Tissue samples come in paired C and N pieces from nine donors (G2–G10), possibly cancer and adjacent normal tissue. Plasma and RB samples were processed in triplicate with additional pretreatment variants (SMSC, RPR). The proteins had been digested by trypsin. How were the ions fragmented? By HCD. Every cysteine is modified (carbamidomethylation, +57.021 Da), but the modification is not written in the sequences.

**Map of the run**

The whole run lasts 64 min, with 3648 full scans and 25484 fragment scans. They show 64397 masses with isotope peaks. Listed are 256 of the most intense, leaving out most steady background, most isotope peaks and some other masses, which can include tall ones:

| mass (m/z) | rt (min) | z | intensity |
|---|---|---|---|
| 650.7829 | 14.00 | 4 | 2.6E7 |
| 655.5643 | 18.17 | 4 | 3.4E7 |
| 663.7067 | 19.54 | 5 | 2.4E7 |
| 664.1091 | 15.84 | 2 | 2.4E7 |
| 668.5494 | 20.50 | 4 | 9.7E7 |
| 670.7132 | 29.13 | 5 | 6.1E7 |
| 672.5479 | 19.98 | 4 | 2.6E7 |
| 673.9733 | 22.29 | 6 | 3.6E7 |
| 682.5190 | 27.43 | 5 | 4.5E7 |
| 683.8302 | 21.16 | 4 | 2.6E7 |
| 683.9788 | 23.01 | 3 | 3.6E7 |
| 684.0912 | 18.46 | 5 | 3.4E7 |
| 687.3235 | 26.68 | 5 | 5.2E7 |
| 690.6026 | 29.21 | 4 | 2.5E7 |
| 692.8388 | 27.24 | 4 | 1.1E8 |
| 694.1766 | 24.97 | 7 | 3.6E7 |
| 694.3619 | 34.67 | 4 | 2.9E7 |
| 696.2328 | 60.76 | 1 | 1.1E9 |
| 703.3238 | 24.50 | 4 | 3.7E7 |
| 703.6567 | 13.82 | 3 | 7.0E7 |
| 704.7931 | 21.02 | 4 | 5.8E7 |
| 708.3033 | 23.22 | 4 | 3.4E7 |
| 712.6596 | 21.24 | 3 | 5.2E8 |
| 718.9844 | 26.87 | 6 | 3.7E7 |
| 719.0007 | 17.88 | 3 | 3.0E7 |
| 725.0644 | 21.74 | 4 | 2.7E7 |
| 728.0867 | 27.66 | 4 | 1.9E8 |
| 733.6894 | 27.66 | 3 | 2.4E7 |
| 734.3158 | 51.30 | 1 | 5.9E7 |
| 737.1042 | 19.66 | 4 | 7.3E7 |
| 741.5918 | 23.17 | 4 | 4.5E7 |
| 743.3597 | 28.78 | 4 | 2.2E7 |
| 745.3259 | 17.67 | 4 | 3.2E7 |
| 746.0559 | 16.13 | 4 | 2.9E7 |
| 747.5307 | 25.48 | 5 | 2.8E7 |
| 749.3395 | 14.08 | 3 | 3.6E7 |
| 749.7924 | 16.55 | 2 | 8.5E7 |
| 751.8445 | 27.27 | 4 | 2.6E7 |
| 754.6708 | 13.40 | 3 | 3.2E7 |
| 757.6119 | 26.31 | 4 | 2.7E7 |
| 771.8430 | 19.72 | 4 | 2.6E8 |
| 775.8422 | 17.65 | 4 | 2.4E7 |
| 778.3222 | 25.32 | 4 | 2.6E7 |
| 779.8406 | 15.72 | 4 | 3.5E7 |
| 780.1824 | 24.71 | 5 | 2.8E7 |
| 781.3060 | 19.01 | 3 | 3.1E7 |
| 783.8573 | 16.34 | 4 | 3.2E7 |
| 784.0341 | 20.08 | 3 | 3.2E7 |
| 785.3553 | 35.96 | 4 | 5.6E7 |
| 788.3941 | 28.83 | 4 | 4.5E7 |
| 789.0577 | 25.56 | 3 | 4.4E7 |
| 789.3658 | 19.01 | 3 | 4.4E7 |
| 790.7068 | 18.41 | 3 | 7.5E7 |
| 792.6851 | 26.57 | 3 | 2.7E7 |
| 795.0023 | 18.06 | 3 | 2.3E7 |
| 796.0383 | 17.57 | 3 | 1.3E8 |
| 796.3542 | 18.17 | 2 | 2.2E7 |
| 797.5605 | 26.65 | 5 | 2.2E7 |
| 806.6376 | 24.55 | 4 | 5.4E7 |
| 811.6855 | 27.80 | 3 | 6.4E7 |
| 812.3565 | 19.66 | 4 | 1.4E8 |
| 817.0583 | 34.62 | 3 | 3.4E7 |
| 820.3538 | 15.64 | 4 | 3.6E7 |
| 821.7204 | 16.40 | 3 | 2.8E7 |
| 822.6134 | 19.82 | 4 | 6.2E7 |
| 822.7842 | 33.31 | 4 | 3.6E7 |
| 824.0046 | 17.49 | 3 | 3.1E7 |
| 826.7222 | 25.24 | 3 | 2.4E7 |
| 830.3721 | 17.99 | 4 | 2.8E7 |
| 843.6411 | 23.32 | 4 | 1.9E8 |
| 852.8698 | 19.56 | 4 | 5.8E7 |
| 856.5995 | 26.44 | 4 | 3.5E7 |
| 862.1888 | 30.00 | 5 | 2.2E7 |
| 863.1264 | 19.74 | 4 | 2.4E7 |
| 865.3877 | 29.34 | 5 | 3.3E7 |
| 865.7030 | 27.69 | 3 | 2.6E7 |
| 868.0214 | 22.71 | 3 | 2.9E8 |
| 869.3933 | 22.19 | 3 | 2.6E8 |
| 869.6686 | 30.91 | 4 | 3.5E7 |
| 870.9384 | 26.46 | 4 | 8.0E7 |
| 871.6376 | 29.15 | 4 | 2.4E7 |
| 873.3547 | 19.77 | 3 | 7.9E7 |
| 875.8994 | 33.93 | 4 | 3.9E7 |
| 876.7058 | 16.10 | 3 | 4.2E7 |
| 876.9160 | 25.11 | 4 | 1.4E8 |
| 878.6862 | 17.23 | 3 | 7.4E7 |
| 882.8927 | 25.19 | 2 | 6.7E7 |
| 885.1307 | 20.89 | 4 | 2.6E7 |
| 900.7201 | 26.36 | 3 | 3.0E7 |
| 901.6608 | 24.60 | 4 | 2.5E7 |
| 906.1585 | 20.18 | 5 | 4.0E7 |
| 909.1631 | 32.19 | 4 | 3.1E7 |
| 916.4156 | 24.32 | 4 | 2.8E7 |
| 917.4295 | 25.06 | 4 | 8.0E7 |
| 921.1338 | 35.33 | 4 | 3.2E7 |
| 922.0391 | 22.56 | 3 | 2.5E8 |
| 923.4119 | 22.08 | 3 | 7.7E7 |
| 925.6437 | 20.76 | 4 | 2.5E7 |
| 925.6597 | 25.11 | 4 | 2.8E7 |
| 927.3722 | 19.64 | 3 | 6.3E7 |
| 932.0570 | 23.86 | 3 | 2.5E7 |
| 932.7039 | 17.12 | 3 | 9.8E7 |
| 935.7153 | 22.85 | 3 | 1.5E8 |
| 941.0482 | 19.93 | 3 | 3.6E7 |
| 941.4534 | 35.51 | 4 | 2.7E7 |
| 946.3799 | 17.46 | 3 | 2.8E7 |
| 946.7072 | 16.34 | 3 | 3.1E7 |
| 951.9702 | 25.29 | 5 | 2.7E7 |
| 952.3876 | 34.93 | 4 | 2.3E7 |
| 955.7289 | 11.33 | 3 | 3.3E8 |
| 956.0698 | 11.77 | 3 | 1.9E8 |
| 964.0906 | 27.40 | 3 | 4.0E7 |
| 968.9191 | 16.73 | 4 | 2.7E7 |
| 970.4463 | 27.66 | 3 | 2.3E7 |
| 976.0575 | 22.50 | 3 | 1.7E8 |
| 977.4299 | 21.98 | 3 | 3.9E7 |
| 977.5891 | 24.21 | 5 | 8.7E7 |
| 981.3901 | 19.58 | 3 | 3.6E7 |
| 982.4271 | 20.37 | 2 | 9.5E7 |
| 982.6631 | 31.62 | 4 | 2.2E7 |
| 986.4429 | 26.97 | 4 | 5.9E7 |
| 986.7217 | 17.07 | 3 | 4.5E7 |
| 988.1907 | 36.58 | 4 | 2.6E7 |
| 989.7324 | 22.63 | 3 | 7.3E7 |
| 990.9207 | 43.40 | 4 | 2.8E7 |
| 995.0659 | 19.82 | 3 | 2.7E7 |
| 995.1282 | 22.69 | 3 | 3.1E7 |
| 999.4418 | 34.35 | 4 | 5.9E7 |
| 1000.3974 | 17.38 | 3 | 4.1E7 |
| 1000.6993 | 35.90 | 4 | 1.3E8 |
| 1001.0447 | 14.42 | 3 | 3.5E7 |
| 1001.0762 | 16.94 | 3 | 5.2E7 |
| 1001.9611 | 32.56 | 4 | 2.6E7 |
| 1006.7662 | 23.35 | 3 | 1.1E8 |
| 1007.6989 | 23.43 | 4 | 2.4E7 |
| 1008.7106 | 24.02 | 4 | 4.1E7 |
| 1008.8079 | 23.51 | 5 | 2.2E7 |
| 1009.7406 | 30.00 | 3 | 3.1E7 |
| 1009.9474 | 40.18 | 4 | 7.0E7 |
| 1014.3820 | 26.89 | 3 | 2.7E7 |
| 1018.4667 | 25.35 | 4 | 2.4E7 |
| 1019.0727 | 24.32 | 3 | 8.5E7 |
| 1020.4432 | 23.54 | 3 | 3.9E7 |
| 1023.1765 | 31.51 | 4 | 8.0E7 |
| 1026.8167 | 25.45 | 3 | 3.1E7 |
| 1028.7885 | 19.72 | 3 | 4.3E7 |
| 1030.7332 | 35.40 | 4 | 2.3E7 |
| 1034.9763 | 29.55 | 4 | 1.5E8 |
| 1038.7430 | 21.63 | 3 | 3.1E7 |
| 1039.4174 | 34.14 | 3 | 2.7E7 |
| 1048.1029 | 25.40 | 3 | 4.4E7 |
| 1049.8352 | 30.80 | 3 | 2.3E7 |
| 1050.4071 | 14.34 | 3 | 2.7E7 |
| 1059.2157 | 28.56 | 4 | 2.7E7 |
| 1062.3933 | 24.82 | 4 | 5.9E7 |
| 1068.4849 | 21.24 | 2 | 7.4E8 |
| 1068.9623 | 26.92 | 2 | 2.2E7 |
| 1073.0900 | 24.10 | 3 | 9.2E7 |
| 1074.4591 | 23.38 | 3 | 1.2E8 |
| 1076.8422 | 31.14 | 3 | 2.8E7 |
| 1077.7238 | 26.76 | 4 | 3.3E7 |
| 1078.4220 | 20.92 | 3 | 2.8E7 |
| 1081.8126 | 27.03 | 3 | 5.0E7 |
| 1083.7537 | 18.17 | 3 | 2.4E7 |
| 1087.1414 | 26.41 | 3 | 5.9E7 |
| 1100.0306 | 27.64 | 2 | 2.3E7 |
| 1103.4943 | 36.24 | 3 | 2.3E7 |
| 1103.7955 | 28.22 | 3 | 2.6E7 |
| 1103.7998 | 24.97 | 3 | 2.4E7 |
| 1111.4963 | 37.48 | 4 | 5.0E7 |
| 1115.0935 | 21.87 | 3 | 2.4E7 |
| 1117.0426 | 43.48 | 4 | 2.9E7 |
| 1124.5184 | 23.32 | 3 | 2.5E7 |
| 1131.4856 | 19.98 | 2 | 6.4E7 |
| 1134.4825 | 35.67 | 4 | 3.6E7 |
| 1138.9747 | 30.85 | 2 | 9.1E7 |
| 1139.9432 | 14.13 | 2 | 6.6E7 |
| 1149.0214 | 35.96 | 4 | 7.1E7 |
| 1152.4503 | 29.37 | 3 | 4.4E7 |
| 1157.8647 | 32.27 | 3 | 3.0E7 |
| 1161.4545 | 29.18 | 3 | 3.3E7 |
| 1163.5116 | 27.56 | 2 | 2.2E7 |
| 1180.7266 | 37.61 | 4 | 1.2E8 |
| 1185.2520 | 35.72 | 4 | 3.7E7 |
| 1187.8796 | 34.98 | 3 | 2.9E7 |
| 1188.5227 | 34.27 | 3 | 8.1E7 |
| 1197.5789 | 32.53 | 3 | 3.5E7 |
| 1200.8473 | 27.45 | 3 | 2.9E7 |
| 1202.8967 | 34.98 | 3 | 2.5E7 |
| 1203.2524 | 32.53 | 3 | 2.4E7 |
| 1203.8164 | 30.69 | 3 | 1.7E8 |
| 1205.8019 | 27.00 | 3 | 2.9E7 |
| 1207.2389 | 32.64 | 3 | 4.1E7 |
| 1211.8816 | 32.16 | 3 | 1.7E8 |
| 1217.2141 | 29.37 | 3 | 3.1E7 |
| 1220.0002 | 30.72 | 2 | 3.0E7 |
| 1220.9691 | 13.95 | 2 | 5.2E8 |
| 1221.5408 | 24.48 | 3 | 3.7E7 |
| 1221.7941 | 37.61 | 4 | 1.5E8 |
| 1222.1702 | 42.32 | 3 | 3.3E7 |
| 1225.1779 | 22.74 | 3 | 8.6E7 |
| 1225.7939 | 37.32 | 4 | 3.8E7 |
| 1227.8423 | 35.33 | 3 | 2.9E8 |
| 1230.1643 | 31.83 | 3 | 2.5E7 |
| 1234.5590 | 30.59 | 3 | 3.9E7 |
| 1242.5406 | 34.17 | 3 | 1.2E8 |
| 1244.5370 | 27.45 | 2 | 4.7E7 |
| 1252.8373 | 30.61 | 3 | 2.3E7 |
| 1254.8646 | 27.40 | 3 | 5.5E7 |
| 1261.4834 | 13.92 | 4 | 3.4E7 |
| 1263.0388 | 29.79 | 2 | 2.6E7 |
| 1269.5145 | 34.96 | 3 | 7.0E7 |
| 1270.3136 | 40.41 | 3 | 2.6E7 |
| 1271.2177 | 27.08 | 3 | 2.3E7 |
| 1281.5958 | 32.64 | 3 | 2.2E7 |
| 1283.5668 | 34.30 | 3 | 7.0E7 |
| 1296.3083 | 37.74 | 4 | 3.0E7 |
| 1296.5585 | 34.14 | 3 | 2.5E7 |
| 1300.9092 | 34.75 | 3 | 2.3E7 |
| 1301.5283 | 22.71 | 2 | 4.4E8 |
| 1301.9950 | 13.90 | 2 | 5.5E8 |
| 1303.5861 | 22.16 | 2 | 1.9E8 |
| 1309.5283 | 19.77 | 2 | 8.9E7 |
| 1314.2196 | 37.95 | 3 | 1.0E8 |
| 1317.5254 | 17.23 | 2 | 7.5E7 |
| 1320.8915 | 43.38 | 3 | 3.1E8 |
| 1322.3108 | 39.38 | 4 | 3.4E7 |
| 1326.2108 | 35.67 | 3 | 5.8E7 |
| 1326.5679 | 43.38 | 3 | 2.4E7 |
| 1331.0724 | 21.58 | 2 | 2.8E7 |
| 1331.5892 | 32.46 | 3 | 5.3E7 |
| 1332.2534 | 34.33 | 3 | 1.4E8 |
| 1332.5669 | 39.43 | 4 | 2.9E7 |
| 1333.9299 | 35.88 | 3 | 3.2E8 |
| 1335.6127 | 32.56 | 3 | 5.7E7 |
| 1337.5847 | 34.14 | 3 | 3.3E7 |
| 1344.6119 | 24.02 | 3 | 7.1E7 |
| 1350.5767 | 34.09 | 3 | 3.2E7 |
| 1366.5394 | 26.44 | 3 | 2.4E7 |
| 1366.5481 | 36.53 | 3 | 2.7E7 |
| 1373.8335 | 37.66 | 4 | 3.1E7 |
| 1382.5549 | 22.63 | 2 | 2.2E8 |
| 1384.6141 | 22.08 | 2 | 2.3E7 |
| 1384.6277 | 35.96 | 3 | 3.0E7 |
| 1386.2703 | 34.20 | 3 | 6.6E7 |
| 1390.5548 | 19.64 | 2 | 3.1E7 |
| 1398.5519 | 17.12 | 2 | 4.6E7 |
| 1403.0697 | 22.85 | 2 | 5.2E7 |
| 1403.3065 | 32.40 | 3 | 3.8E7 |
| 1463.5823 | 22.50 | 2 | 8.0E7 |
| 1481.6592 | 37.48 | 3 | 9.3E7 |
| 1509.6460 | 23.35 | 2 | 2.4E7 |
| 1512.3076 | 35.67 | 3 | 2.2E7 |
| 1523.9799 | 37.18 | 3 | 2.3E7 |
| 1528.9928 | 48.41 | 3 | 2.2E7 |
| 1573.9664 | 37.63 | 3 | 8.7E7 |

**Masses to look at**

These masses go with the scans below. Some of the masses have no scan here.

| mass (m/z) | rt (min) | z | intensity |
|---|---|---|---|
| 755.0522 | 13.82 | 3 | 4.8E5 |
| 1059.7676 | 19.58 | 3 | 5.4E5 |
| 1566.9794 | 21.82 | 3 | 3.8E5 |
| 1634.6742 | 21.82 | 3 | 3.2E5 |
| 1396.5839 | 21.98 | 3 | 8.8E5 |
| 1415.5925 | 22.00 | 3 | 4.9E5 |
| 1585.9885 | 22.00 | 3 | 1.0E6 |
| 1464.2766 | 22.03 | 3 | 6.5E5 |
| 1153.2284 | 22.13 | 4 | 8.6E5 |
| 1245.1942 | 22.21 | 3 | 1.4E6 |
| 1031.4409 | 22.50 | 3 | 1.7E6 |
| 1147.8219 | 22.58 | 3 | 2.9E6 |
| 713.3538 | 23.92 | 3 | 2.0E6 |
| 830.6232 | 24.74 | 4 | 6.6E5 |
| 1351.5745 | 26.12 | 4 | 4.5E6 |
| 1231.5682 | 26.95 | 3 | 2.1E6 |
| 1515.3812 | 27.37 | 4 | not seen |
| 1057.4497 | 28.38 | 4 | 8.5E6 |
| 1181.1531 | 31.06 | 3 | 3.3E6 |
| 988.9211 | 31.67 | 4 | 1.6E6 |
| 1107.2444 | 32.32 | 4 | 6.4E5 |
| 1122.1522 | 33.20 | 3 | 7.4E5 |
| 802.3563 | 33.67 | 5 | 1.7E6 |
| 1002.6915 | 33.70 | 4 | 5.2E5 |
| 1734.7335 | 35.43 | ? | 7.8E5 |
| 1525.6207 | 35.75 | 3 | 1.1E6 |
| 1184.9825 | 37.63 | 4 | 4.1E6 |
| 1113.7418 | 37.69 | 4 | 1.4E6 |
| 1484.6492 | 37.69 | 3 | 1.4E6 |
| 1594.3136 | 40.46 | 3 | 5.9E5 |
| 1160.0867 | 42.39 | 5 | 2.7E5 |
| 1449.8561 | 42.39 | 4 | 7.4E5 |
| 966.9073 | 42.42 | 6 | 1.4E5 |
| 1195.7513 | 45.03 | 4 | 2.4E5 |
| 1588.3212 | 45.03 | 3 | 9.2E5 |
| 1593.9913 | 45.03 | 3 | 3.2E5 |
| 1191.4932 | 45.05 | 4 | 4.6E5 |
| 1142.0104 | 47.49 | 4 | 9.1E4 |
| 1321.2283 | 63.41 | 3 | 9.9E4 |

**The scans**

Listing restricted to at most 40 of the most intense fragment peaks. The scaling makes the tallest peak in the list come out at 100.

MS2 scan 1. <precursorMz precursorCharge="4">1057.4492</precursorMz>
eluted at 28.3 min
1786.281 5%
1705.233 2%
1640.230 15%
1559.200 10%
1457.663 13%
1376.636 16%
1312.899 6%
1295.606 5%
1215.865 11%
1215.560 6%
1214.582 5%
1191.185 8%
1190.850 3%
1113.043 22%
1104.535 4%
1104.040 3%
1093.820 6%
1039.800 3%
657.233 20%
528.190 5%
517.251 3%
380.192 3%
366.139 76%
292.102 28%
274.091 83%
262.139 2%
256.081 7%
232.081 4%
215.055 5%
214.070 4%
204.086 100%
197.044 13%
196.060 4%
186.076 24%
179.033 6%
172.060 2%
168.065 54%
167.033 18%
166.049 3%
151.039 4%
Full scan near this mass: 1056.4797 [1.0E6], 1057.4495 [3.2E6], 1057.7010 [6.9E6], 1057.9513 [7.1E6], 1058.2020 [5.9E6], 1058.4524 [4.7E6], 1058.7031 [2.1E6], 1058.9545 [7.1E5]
Proposed sequence: no reliable match

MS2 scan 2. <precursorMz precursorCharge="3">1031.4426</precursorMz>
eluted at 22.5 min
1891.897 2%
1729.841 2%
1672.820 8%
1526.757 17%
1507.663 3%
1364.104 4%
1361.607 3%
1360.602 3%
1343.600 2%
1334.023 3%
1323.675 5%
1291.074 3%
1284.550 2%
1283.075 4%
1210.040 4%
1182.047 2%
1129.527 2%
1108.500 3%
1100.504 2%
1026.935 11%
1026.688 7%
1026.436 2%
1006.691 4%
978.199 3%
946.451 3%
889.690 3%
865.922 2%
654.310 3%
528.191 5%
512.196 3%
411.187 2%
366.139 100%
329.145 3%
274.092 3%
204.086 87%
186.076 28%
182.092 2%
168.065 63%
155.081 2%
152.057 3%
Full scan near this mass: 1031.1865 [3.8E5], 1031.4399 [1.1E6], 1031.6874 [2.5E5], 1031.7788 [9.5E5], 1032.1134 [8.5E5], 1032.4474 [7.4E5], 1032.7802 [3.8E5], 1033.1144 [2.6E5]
Proposed sequence: unidentified

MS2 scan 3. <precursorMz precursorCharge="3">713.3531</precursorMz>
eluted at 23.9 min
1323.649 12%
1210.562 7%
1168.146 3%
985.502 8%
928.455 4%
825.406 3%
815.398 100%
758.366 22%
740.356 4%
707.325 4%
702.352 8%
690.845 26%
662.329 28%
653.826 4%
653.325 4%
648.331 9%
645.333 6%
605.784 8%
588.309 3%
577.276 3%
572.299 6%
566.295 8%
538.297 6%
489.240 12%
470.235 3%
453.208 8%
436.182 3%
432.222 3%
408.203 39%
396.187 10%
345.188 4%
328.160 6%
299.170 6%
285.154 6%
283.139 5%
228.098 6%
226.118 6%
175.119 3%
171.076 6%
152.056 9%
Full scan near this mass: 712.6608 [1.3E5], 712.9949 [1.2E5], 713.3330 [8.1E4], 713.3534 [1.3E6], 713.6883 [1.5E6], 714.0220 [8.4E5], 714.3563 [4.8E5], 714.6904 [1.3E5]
Proposed sequence: GEKGDTGLP[+15.9949]GPQGIP[+15.9949]GGVGSP[+15.9949]GR (65%); another sequence or form (35%)
Peak assignments: 175.119 y1, 345.188 y3, 432.222 y4, 489.240 y5, 588.309 y6, 645.333 y7, 702.352 y8, 815.398 y9, 408.203 y9++, 985.502 y11, 690.845 y15++, 758.366 b8, 577.276 b12++, 1210.562 b13, 605.784 b13++, 1323.649 b14, 662.329 b14++, 825.406 b18++, 328.160 y3-NH3, 740.356 b8-H2O, 653.325 b14-H2O++, 171.076 int(P[+15.9949]G), 226.118 int(PQ), 228.098 int(P[+15.9949]GG), 283.139 int(GPQ), 299.170 int(QGI), 396.187 int(P[+15.9949]GPQ), 453.208 int(P[+15.9949]GPQG), 566.295 int(P[+15.9949]GPQGI), 653.826 b14-H2O++ isotope

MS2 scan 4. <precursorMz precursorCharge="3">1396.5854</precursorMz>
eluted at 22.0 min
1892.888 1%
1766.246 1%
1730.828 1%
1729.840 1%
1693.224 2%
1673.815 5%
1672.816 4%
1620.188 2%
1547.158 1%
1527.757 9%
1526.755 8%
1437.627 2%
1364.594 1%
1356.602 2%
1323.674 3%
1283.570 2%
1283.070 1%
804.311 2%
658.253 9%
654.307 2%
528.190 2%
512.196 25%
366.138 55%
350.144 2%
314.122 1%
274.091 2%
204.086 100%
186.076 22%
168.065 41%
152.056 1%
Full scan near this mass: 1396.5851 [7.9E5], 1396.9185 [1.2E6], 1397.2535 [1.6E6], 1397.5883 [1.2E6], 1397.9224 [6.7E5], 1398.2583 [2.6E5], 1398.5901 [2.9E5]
Proposed sequence: unassigned

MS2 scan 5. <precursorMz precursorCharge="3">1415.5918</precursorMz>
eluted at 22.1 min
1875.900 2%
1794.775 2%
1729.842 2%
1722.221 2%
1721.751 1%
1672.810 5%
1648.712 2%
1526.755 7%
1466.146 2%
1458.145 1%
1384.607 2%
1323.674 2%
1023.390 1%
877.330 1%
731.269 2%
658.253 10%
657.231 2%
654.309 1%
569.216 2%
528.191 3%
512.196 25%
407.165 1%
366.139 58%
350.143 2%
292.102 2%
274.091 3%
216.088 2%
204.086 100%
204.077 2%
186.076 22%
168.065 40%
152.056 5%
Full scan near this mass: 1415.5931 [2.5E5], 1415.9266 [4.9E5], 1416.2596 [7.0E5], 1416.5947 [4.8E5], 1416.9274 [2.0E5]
Proposed sequence: not identified

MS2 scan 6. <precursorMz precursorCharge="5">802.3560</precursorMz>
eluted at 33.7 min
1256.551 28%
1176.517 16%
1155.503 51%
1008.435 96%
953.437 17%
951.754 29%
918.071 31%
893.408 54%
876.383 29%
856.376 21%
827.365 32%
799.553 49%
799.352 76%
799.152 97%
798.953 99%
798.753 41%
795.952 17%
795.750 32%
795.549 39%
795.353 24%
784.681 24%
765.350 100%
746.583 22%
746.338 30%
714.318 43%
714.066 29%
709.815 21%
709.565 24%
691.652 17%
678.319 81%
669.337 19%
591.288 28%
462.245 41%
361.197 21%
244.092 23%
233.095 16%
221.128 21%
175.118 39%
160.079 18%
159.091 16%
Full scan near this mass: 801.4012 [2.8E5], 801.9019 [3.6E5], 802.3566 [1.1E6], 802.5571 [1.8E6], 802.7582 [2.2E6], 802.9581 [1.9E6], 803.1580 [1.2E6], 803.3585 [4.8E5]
Proposed sequence: MTVSHLWFDNHIHTADTTEDQSGQTFDQSSETWR (99%)
Peak assignments: 175.118 y1, 361.197 y2, 462.245 y3, 591.288 y4, 678.319 y5, 765.350 y6, 893.408 y7, 1008.435 y8, 1155.503 y9, 1256.551 y10, 233.095 b2, 669.337 b6, 953.437 b16++, 746.338 b19+++, 1176.517 b20++, 784.681 b20+++, 827.365 b21+++, 856.376 b22+++, 918.071 b24+++, 951.754 b25+++, 876.383 y7-NH3, 798.753 precursor-H2O^5, 798.953 precursor-NH3^5, 244.092 int(DQ), 159.091 immonium W, 799.152 precursor-NH3^5 isotope, 799.352 precursor-NH3^5 2nd isotope, 799.553 precursor-NH3^5 3rd isotope

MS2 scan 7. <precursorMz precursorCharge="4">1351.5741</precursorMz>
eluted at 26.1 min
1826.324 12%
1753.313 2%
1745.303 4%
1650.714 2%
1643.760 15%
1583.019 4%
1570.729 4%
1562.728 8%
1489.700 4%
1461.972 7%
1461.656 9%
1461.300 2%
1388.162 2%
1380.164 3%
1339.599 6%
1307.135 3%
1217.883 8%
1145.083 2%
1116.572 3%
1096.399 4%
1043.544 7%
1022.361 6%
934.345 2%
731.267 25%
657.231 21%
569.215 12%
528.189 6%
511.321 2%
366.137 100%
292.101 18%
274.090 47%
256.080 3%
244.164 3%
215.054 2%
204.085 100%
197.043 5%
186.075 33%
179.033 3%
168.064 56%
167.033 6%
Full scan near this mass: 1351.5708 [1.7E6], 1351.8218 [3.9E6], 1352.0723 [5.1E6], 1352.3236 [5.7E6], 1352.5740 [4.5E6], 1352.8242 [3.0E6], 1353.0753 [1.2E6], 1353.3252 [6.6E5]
Proposed sequence: no confident match

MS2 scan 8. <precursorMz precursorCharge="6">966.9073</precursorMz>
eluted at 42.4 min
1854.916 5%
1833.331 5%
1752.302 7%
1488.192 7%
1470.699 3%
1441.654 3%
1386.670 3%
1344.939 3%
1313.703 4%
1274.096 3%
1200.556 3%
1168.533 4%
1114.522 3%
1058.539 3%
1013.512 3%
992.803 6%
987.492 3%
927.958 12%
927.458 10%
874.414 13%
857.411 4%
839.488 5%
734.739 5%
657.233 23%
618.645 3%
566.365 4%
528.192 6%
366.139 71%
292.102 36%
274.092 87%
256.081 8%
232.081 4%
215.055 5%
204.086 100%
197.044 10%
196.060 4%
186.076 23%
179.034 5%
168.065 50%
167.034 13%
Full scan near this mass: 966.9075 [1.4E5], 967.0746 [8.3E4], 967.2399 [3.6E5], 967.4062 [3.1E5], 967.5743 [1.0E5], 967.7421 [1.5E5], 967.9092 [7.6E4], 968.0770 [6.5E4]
Proposed sequence: unknown

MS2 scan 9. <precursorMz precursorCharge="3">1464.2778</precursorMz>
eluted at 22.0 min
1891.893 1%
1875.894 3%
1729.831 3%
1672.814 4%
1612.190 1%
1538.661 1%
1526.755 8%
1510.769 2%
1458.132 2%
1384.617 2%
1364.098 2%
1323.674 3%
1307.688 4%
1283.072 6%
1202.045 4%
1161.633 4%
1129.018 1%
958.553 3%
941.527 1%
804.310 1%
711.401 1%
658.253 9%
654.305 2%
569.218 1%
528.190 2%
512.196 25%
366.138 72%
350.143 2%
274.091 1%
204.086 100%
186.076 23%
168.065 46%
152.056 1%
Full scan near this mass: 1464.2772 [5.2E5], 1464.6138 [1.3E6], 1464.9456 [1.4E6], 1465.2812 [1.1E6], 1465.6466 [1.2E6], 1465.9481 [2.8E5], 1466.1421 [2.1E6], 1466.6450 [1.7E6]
Proposed sequence: no reliable match

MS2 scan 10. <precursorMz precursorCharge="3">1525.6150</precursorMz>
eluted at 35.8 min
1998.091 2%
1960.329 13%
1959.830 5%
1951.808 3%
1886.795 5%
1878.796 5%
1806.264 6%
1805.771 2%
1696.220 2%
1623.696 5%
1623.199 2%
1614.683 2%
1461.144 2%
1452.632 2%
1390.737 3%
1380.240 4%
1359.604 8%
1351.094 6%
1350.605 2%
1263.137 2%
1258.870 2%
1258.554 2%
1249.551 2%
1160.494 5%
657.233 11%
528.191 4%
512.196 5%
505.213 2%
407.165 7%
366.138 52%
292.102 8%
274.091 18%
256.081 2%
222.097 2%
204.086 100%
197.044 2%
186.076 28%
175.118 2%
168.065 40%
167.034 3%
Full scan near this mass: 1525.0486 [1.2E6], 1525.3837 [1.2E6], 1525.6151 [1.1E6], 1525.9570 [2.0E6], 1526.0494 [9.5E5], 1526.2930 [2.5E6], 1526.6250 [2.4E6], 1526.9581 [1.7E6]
Proposed sequence: no peptide assigned

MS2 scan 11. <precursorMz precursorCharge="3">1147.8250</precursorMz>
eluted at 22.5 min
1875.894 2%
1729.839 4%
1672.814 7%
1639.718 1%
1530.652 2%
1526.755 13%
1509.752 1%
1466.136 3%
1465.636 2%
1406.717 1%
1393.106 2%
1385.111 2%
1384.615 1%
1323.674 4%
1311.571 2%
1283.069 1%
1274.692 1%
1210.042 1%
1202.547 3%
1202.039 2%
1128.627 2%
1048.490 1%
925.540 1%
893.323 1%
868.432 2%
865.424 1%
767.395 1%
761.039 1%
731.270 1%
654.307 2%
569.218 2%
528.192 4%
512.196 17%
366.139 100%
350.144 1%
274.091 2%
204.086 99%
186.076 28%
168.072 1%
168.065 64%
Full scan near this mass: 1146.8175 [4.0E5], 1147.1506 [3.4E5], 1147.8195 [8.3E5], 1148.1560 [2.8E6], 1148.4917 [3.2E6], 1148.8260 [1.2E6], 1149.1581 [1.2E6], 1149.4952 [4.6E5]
Proposed sequence: IVNETLYENTK with an N-glycan of about 2118 Da, composition not settled (90%)
Peak assignments: 654.307 y5, 767.395 y6, 868.432 y7, 168.065 HexNAc-2H2O oxonium, 186.076 HexNAc-H2O oxonium, 204.086 HexNAc oxonium, 366.139 HexHexNAc oxonium, 512.196 HexHexNAcFuc oxonium, 528.192 Hex2HexNAc oxonium, 865.424 Y2++, 1323.674 Y0, 1526.755 Y1, 1672.814 Y1+Fuc, 1729.839 Y2, 1875.894 Y2+Fuc

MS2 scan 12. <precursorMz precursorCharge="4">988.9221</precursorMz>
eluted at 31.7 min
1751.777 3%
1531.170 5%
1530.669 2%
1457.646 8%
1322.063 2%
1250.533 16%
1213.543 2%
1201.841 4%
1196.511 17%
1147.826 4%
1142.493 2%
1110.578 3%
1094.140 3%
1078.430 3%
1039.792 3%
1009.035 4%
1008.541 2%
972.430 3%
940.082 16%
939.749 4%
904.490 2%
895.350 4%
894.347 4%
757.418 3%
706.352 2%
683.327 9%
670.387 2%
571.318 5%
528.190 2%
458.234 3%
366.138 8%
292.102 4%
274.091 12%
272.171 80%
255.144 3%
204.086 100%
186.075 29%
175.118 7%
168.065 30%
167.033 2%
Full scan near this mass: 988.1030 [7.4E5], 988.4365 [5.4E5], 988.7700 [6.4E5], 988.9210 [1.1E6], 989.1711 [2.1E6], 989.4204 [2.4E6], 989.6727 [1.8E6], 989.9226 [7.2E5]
Proposed sequence: HNNDTQHIWESDSNEFSVIADPR with an N-glycan of about 1241 Da, composition not settled (90%)
Peak assignments: 175.118 y1, 272.171 y2, 458.234 y4, 571.318 y5, 670.387 y6, 757.418 y7, 904.490 y8, 1751.777 y15, 255.144 y2-NH3, 168.065 HexNAc-2H2O oxonium, 186.075 HexNAc-H2O oxonium, 204.086 HexNAc oxonium, 366.138 HexHexNAc oxonium, 528.190 Hex2HexNAc oxonium, 1039.792 Y2+++, 1147.826 Y4+++, 1201.841 Y5+++, 1457.646 Y1++, 1530.669 Y1+Fuc++, 1531.170 Y1+Fuc++ isotope

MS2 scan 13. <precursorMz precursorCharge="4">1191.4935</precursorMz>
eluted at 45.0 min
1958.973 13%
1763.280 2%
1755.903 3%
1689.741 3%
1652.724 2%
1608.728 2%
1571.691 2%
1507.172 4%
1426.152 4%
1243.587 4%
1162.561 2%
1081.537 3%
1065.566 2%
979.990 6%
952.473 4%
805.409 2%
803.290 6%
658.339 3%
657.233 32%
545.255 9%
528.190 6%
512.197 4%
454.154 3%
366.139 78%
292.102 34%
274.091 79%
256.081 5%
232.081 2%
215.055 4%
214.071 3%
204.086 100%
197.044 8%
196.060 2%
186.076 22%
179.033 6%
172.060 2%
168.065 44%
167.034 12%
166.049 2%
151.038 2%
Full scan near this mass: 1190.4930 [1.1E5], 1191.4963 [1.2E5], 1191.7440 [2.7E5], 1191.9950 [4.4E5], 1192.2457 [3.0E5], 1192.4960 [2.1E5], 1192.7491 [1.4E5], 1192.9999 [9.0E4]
Proposed sequence: YLGN[+3007.0580]ATAIFFLPDEGK (90%)
Peak assignments: 545.255 y5, 658.339 y6, 805.409 y7, 952.473 y8, 1065.566 y9, 1081.537 b10-NH3, 168.065 HexNAc-2H2O oxonium, 186.076 HexNAc-H2O oxonium, 204.086 HexNAc oxonium, 274.091 NeuAc-H2O oxonium, 292.102 NeuAc oxonium, 366.139 HexHexNAc oxonium, 512.197 HexHexNAcFuc oxonium, 528.190 Hex2HexNAc oxonium, 657.233 HexHexNAcNeuAc oxonium, 979.990 Y1++, 1162.561 Y3++, 1243.587 Y4++, 1755.903 Y0, 1958.973 Y1

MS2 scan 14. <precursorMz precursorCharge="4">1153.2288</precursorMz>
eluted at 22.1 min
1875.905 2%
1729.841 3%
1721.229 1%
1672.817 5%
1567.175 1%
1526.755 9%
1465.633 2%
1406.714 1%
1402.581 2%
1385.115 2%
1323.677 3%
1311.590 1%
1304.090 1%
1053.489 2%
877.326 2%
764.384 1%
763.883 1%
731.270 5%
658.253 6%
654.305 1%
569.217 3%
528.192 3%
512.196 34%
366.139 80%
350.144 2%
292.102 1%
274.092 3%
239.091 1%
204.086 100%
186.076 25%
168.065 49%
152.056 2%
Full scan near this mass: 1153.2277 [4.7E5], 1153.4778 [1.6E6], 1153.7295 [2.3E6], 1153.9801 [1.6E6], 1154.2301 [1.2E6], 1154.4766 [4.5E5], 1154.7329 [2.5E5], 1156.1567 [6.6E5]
Proposed sequence: unassigned

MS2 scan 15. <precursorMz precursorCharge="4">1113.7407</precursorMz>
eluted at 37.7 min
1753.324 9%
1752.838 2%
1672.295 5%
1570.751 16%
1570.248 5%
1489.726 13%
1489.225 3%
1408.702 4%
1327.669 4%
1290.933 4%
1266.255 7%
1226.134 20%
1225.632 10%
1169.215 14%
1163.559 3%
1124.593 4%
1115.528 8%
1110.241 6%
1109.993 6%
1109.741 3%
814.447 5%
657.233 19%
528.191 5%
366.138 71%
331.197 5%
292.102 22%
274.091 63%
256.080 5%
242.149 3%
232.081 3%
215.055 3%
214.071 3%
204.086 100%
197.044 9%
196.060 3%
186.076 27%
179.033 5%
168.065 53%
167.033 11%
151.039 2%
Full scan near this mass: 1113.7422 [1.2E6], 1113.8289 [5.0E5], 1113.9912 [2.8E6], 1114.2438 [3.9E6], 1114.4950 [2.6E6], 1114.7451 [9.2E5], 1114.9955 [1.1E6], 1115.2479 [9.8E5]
Proposed sequence: none found

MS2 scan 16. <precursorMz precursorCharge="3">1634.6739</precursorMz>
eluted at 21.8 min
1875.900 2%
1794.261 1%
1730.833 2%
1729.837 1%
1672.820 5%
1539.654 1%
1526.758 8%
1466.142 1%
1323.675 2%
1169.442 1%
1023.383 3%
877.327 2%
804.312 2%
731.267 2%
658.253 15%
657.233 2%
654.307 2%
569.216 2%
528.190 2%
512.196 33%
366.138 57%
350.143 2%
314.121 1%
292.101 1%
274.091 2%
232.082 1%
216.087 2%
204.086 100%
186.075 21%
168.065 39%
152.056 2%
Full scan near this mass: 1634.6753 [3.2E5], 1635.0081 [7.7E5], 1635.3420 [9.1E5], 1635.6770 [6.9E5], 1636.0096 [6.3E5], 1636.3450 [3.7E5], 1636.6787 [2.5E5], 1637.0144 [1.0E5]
Proposed sequence: unidentified

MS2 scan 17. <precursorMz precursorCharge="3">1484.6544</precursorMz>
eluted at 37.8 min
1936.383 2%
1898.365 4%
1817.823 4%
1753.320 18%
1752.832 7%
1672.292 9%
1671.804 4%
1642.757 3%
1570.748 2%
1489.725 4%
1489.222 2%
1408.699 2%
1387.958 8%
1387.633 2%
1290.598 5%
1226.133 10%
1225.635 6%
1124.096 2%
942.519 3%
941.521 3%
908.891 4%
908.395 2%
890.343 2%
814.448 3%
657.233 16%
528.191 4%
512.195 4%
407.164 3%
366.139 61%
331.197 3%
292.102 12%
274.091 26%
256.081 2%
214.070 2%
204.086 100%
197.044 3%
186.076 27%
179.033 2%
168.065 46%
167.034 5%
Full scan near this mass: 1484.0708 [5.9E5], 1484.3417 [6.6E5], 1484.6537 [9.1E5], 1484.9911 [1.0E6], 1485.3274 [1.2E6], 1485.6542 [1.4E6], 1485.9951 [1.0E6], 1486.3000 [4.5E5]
Proposed sequence: no peptide assigned

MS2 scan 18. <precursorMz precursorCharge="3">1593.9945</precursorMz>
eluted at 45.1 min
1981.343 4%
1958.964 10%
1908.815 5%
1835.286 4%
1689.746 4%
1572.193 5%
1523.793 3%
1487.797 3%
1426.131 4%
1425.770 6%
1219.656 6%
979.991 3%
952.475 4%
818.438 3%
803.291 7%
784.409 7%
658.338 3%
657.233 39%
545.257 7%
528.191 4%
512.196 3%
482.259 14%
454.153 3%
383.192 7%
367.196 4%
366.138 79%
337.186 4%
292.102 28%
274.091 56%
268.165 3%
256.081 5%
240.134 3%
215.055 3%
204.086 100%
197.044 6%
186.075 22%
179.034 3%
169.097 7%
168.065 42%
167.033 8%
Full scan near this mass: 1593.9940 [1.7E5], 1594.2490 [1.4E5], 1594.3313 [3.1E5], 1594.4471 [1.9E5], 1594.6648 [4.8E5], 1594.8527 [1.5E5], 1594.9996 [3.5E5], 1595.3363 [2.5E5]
Proposed sequence: no confident match

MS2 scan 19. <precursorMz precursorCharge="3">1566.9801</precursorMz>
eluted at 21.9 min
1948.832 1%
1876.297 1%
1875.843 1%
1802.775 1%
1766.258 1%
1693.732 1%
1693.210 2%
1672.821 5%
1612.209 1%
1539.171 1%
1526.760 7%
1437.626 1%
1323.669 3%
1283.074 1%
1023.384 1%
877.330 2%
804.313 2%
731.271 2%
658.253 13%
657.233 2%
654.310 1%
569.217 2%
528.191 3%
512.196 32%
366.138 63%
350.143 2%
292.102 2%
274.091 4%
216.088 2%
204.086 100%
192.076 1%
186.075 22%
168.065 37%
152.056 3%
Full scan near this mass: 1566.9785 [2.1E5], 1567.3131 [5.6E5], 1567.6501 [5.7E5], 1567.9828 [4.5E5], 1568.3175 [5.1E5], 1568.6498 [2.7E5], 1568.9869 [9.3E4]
Proposed sequence: none found

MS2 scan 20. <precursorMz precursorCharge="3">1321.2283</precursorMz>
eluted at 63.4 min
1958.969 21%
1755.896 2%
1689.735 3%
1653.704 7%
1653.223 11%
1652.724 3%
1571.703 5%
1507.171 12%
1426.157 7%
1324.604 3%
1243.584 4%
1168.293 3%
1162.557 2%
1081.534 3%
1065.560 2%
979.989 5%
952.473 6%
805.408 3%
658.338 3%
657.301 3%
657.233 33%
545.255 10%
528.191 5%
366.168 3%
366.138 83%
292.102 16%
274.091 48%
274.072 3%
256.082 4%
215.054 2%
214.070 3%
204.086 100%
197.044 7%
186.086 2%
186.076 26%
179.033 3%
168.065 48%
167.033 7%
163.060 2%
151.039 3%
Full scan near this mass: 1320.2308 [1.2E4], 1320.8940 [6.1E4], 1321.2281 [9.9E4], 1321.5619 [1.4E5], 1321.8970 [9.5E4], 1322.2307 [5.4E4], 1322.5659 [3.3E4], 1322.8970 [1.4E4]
Proposed sequence: YLGN[+2204.7724]ATAIFFLPDEGK selected as M+1 (90%)
Peak assignments: 545.255 y5, 658.338 y6, 805.408 y7, 952.473 y8, 1065.560 y9, 1081.534 b10-NH3, 168.065 HexNAc-2H2O oxonium, 186.076 HexNAc-H2O oxonium, 204.086 HexNAc oxonium, 274.091 NeuAc-H2O oxonium, 292.102 NeuAc oxonium, 366.138 HexHexNAc oxonium, 528.191 Hex2HexNAc oxonium, 657.233 HexHexNAcNeuAc oxonium, 979.989 Y1++, 1162.557 Y3++, 1243.584 Y4++, 1324.604 Y5++, 1755.896 Y0, 1958.969 Y1, 186.086 int(NA)

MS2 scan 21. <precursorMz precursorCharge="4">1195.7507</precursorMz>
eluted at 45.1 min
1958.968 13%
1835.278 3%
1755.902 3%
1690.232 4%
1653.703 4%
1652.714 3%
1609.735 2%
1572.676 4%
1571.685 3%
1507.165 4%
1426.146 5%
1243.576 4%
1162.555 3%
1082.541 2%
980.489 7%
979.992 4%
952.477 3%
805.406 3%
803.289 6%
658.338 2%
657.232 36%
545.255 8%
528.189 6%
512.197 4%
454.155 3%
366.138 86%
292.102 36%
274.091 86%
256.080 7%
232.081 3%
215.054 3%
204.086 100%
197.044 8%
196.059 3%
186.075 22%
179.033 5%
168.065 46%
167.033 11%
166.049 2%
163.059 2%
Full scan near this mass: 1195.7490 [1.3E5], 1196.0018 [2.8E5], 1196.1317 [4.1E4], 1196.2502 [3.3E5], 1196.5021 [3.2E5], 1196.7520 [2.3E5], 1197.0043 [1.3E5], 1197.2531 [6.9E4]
Proposed sequence: YLGNATAIFFLPDEGK, glycosylated (about 3024 Da of glycan, composition uncertain) (90%)
Peak assignments: 545.255 y5, 658.338 y6, 805.406 y7, 952.477 y8, 168.065 HexNAc-2H2O oxonium, 186.075 HexNAc-H2O oxonium, 204.086 HexNAc oxonium, 274.091 NeuAc-H2O oxonium, 292.102 NeuAc oxonium, 366.138 HexHexNAc oxonium, 512.197 HexHexNAcFuc oxonium, 528.189 Hex2HexNAc oxonium, 657.232 HexHexNAcNeuAc oxonium, 979.992 Y1++, 1162.555 Y3++, 1243.576 Y4++, 1755.902 Y0, 1958.968 Y1, 980.489 Y1++ isotope

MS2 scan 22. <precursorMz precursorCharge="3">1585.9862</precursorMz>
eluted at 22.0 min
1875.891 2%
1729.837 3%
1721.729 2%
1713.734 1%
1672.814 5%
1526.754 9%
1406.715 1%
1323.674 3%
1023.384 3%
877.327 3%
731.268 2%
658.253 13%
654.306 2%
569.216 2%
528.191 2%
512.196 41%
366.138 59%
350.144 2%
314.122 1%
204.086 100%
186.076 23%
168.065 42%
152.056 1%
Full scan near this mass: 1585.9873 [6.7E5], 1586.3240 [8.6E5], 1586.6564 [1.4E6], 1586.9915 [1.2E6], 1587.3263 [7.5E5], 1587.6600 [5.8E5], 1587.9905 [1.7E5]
Proposed sequence: no peptide assigned

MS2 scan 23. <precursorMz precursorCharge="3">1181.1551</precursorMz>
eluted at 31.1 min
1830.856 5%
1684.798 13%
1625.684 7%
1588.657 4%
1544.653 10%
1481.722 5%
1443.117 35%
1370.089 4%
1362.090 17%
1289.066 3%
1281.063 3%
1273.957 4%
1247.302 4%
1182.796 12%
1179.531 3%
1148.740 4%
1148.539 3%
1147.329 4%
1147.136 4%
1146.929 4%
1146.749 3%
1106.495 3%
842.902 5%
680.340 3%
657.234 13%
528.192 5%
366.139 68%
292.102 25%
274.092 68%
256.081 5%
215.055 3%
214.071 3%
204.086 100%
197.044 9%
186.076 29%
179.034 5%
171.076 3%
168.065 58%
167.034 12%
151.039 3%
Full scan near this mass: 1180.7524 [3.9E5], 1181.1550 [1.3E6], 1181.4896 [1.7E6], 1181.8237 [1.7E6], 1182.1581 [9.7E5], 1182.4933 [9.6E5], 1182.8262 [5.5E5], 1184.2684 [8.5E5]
Proposed sequence: no reliable match

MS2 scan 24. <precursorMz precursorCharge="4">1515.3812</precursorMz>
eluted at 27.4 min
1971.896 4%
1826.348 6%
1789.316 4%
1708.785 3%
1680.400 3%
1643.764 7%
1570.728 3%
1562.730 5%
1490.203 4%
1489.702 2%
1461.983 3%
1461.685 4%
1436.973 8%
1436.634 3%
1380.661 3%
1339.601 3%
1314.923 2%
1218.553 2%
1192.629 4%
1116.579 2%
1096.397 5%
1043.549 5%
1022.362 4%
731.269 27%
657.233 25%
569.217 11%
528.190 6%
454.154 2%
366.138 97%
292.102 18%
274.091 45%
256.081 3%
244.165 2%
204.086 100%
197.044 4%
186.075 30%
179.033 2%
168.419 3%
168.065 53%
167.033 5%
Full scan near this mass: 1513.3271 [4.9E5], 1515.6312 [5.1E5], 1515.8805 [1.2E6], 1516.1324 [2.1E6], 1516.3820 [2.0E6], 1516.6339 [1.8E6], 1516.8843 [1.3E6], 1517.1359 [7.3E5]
Proposed sequence: no reliable match

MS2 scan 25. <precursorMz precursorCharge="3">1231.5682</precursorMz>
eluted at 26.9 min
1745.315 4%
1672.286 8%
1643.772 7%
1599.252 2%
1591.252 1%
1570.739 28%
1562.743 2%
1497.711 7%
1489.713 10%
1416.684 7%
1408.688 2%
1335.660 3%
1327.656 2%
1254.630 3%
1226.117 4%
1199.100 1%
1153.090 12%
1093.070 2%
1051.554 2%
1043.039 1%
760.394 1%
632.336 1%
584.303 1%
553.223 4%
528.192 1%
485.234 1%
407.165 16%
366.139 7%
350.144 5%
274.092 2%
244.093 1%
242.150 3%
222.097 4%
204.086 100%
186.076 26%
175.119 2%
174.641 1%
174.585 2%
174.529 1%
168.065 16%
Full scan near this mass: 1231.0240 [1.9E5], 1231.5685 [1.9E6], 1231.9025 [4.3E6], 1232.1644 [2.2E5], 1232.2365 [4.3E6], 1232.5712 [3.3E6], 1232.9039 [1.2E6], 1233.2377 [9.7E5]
Proposed sequence: LQQDVLQFQKNQTNLER, glycosylated (about 1591 Da of glycan, composition uncertain) (90%)
Peak assignments: 175.119 y1, 632.336 y5, 760.394 y6, 242.150 b2, 485.234 b4, 584.303 b5, 168.065 HexNAc-2H2O oxonium, 186.076 HexNAc-H2O oxonium, 204.086 HexNAc oxonium, 366.139 HexHexNAc oxonium, 528.192 Hex2HexNAc oxonium, 1051.554 Y0++, 1153.090 Y1++, 1226.117 Y1+Fuc++, 1254.630 Y2++, 1327.656 Y2+Fuc++, 1335.660 Y3++, 1416.684 Y4++, 1497.711 Y5++, 244.093 int(QD)

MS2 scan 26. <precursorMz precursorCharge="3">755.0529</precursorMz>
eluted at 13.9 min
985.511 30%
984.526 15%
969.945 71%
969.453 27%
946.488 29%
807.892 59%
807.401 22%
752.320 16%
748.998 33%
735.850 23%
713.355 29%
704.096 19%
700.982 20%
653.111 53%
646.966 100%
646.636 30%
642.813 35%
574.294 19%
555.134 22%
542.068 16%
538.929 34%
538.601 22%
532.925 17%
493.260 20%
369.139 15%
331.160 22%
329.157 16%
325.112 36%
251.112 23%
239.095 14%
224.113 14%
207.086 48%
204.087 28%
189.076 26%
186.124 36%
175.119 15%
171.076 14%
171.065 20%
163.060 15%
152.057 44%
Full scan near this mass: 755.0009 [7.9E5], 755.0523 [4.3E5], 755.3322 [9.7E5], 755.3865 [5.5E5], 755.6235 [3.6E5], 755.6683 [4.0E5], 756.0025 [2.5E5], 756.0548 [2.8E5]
Proposed sequence: GEGKPQGEGKPASQAKPESQPR (55%); another sequence or form (45%)
Peak assignments: 175.119 y1, 713.355 y6, 946.488 y18++

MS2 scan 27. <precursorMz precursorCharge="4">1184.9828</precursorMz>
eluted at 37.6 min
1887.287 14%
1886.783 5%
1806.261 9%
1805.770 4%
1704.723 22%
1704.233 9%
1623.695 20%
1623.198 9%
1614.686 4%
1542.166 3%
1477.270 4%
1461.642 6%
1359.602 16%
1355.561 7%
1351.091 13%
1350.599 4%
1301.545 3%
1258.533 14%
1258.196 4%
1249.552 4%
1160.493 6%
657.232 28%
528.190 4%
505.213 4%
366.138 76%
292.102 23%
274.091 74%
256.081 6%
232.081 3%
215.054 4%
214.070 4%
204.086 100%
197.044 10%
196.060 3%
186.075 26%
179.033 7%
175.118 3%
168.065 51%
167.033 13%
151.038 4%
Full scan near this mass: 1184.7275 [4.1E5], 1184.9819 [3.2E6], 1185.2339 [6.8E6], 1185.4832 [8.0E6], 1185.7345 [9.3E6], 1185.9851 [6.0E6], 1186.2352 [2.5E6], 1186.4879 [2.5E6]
Proposed sequence: unknown

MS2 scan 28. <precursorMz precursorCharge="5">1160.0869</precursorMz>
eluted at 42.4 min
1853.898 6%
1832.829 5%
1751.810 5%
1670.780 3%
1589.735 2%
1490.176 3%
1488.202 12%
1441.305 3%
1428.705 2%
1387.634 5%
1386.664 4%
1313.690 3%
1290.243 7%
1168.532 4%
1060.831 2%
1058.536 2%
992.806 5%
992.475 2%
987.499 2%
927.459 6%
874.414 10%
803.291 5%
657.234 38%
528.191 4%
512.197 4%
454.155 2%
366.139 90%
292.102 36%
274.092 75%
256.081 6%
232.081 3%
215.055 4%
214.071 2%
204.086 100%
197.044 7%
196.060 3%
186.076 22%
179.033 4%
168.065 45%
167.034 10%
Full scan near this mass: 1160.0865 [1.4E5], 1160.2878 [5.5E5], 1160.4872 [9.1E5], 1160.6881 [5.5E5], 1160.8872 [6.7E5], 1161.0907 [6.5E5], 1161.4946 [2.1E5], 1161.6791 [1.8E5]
Proposed sequence: NISDGFDGIPDNVDAALALPAHSYSGR plus an N-glycan near 3024 Da; its composition is open (90%)
Peak assignments: 874.414 y8, 987.499 y9, 1058.536 y10, 1313.690 y13, 1853.898 y18, 927.459 y18++, 168.065 HexNAc-2H2O oxonium, 186.076 HexNAc-H2O oxonium, 204.086 HexNAc oxonium, 274.092 NeuAc-H2O oxonium, 292.102 NeuAc oxonium, 366.139 HexHexNAc oxonium, 512.197 HexHexNAcFuc oxonium, 528.191 Hex2HexNAc oxonium, 657.234 HexHexNAcNeuAc oxonium, 992.475 Y1+++, 1386.664 Y0++, 1488.202 Y1++, 1589.735 Y2++, 1670.780 Y3++, 1832.829 Y5++, 992.806 Y1+++ isotope

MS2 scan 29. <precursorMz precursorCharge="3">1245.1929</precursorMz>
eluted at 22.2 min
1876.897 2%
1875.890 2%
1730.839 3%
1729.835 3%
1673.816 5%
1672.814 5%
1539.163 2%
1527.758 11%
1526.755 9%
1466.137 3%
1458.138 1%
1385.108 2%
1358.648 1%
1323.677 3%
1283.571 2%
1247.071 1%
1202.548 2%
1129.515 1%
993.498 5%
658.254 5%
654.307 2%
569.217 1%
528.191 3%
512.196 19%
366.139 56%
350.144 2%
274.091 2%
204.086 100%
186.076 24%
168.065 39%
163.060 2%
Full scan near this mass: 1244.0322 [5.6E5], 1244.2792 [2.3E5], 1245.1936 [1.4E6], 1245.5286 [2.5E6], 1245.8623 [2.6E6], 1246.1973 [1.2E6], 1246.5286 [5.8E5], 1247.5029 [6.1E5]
Proposed sequence: no peptide assigned

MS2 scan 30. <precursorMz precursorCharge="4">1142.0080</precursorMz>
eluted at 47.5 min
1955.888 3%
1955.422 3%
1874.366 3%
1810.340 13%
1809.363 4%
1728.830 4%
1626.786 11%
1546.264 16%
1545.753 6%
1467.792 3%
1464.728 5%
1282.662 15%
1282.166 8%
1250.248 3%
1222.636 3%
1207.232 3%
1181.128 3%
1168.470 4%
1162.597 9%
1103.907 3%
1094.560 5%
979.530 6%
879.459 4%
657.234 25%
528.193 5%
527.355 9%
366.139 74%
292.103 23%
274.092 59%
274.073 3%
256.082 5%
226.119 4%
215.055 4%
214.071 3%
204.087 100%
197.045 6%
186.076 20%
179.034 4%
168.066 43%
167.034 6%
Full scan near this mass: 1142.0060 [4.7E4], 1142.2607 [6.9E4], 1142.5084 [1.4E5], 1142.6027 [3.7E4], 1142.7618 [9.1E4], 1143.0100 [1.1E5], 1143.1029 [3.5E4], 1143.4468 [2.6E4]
Proposed sequence: no reliable match

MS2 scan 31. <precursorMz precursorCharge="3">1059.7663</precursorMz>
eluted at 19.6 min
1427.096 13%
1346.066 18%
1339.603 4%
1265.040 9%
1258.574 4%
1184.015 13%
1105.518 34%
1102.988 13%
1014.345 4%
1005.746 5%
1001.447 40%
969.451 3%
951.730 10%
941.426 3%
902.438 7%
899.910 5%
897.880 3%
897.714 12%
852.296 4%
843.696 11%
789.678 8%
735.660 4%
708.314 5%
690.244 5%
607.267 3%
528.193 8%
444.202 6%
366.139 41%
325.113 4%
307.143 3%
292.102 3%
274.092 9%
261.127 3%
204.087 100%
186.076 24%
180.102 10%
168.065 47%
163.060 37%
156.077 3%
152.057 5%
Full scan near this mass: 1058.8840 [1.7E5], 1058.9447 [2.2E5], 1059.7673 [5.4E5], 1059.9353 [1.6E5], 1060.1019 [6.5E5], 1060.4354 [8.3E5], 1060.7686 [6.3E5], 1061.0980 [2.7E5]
Proposed sequence: LM[+15.9949]STEASQNITYHCK carrying about 1378 Da of N-glycan of unsettled composition (90%)
Peak assignments: 307.143 y2, 444.202 y3, 607.267 y4, 708.314 y5, 261.127 b2, 168.065 HexNAc-2H2O oxonium, 186.076 HexNAc-H2O oxonium, 204.087 HexNAc oxonium, 366.139 HexHexNAc oxonium, 528.193 Hex2HexNAc oxonium, 735.660 Y2+++, 789.678 Y3+++, 843.696 Y4+++, 897.714 Y5+++, 899.910 Y0++, 1001.447 Y1++, 1102.988 Y2++, 1184.015 Y3++, 1265.040 Y4++, 1346.066 Y5++

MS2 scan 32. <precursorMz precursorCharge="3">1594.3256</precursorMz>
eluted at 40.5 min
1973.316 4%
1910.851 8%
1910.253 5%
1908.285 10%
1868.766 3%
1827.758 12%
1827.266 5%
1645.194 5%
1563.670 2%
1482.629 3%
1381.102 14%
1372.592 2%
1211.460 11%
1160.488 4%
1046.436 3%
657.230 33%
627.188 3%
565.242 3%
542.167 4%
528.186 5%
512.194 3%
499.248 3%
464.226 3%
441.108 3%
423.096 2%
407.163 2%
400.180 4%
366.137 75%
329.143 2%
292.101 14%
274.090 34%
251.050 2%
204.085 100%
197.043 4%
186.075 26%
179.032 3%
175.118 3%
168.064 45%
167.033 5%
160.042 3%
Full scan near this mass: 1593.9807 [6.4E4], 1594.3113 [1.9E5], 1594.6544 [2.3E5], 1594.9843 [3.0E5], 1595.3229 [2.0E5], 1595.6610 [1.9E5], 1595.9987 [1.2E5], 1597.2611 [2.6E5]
Proposed sequence: no confident match

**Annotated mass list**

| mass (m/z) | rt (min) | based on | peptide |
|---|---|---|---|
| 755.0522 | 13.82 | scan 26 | GEGKPQGEGKPASQAKPESQPR (uncertain) |
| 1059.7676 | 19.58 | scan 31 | LM[+15.9949]STEASQNITYHCK with an N-glycan of about 1378 Da, composition not settled |
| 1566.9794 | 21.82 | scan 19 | unassigned |
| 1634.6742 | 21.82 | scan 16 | unassigned |
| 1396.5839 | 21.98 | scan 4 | unassigned |
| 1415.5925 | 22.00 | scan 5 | unassigned |
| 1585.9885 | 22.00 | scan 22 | unassigned |
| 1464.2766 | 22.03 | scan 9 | unassigned |
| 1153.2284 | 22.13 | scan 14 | unassigned |
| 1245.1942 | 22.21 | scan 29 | unassigned |
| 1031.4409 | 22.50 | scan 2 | unassigned |
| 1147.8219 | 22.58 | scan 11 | IVNETLYENTK plus an N-glycan near 2118 Da; its composition is open |
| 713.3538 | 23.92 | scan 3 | GEKGDTGLP[+15.9949]GPQGIP[+15.9949]GGVGSP[+15.9949]GR (uncertain) |
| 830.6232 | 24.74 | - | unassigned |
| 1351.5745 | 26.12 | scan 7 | unassigned |
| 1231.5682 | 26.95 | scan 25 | LQQDVLQFQKNQTNLER with an N-glycan of about 1591 Da, composition not settled |
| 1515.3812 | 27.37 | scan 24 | unassigned |
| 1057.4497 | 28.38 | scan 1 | unassigned |
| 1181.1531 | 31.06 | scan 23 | unassigned |
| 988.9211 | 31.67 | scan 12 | HNNDTQHIWESDSNEFSVIADPR with an N-glycan of about 1241 Da, composition not settled |
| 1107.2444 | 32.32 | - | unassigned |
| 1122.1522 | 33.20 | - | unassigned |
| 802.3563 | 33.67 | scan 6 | MTVSHLWFDNHIHTADTTEDQSGQTFDQSSETWR |
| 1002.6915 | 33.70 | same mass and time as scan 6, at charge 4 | MTVSHLWFDNHIHTADTTEDQSGQTFDQSSETWR |
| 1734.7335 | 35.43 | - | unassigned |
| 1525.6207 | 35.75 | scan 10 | unassigned |
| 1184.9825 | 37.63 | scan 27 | unassigned |
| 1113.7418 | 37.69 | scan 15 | unassigned |
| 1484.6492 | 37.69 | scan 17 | unassigned |
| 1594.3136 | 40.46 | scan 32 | unassigned |
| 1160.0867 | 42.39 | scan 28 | NISDGFDGIPDNVDAALALPAHSYSGR, glycosylated (about 3024 Da of glycan, composition uncertain) |
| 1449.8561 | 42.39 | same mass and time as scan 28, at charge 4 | NISDGFDGIPDNVDAALALPAHSYSGR, glycosylated (about 3024 Da of glycan, composition uncertain) |
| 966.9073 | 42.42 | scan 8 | unassigned |
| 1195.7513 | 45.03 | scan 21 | YLGNATAIFFLPDEGK carrying about 3024 Da of N-glycan of unsettled composition |
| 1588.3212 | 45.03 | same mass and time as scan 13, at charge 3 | YLGN[+3007.0580]ATAIFFLPDEGK |
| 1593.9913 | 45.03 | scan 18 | unassigned |
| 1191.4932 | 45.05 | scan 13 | YLGN[+3007.0580]ATAIFFLPDEGK |
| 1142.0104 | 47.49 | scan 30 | unassigned |
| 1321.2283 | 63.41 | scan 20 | YLGN[+2204.7724]ATAIFFLPDEGK selected as M+1 |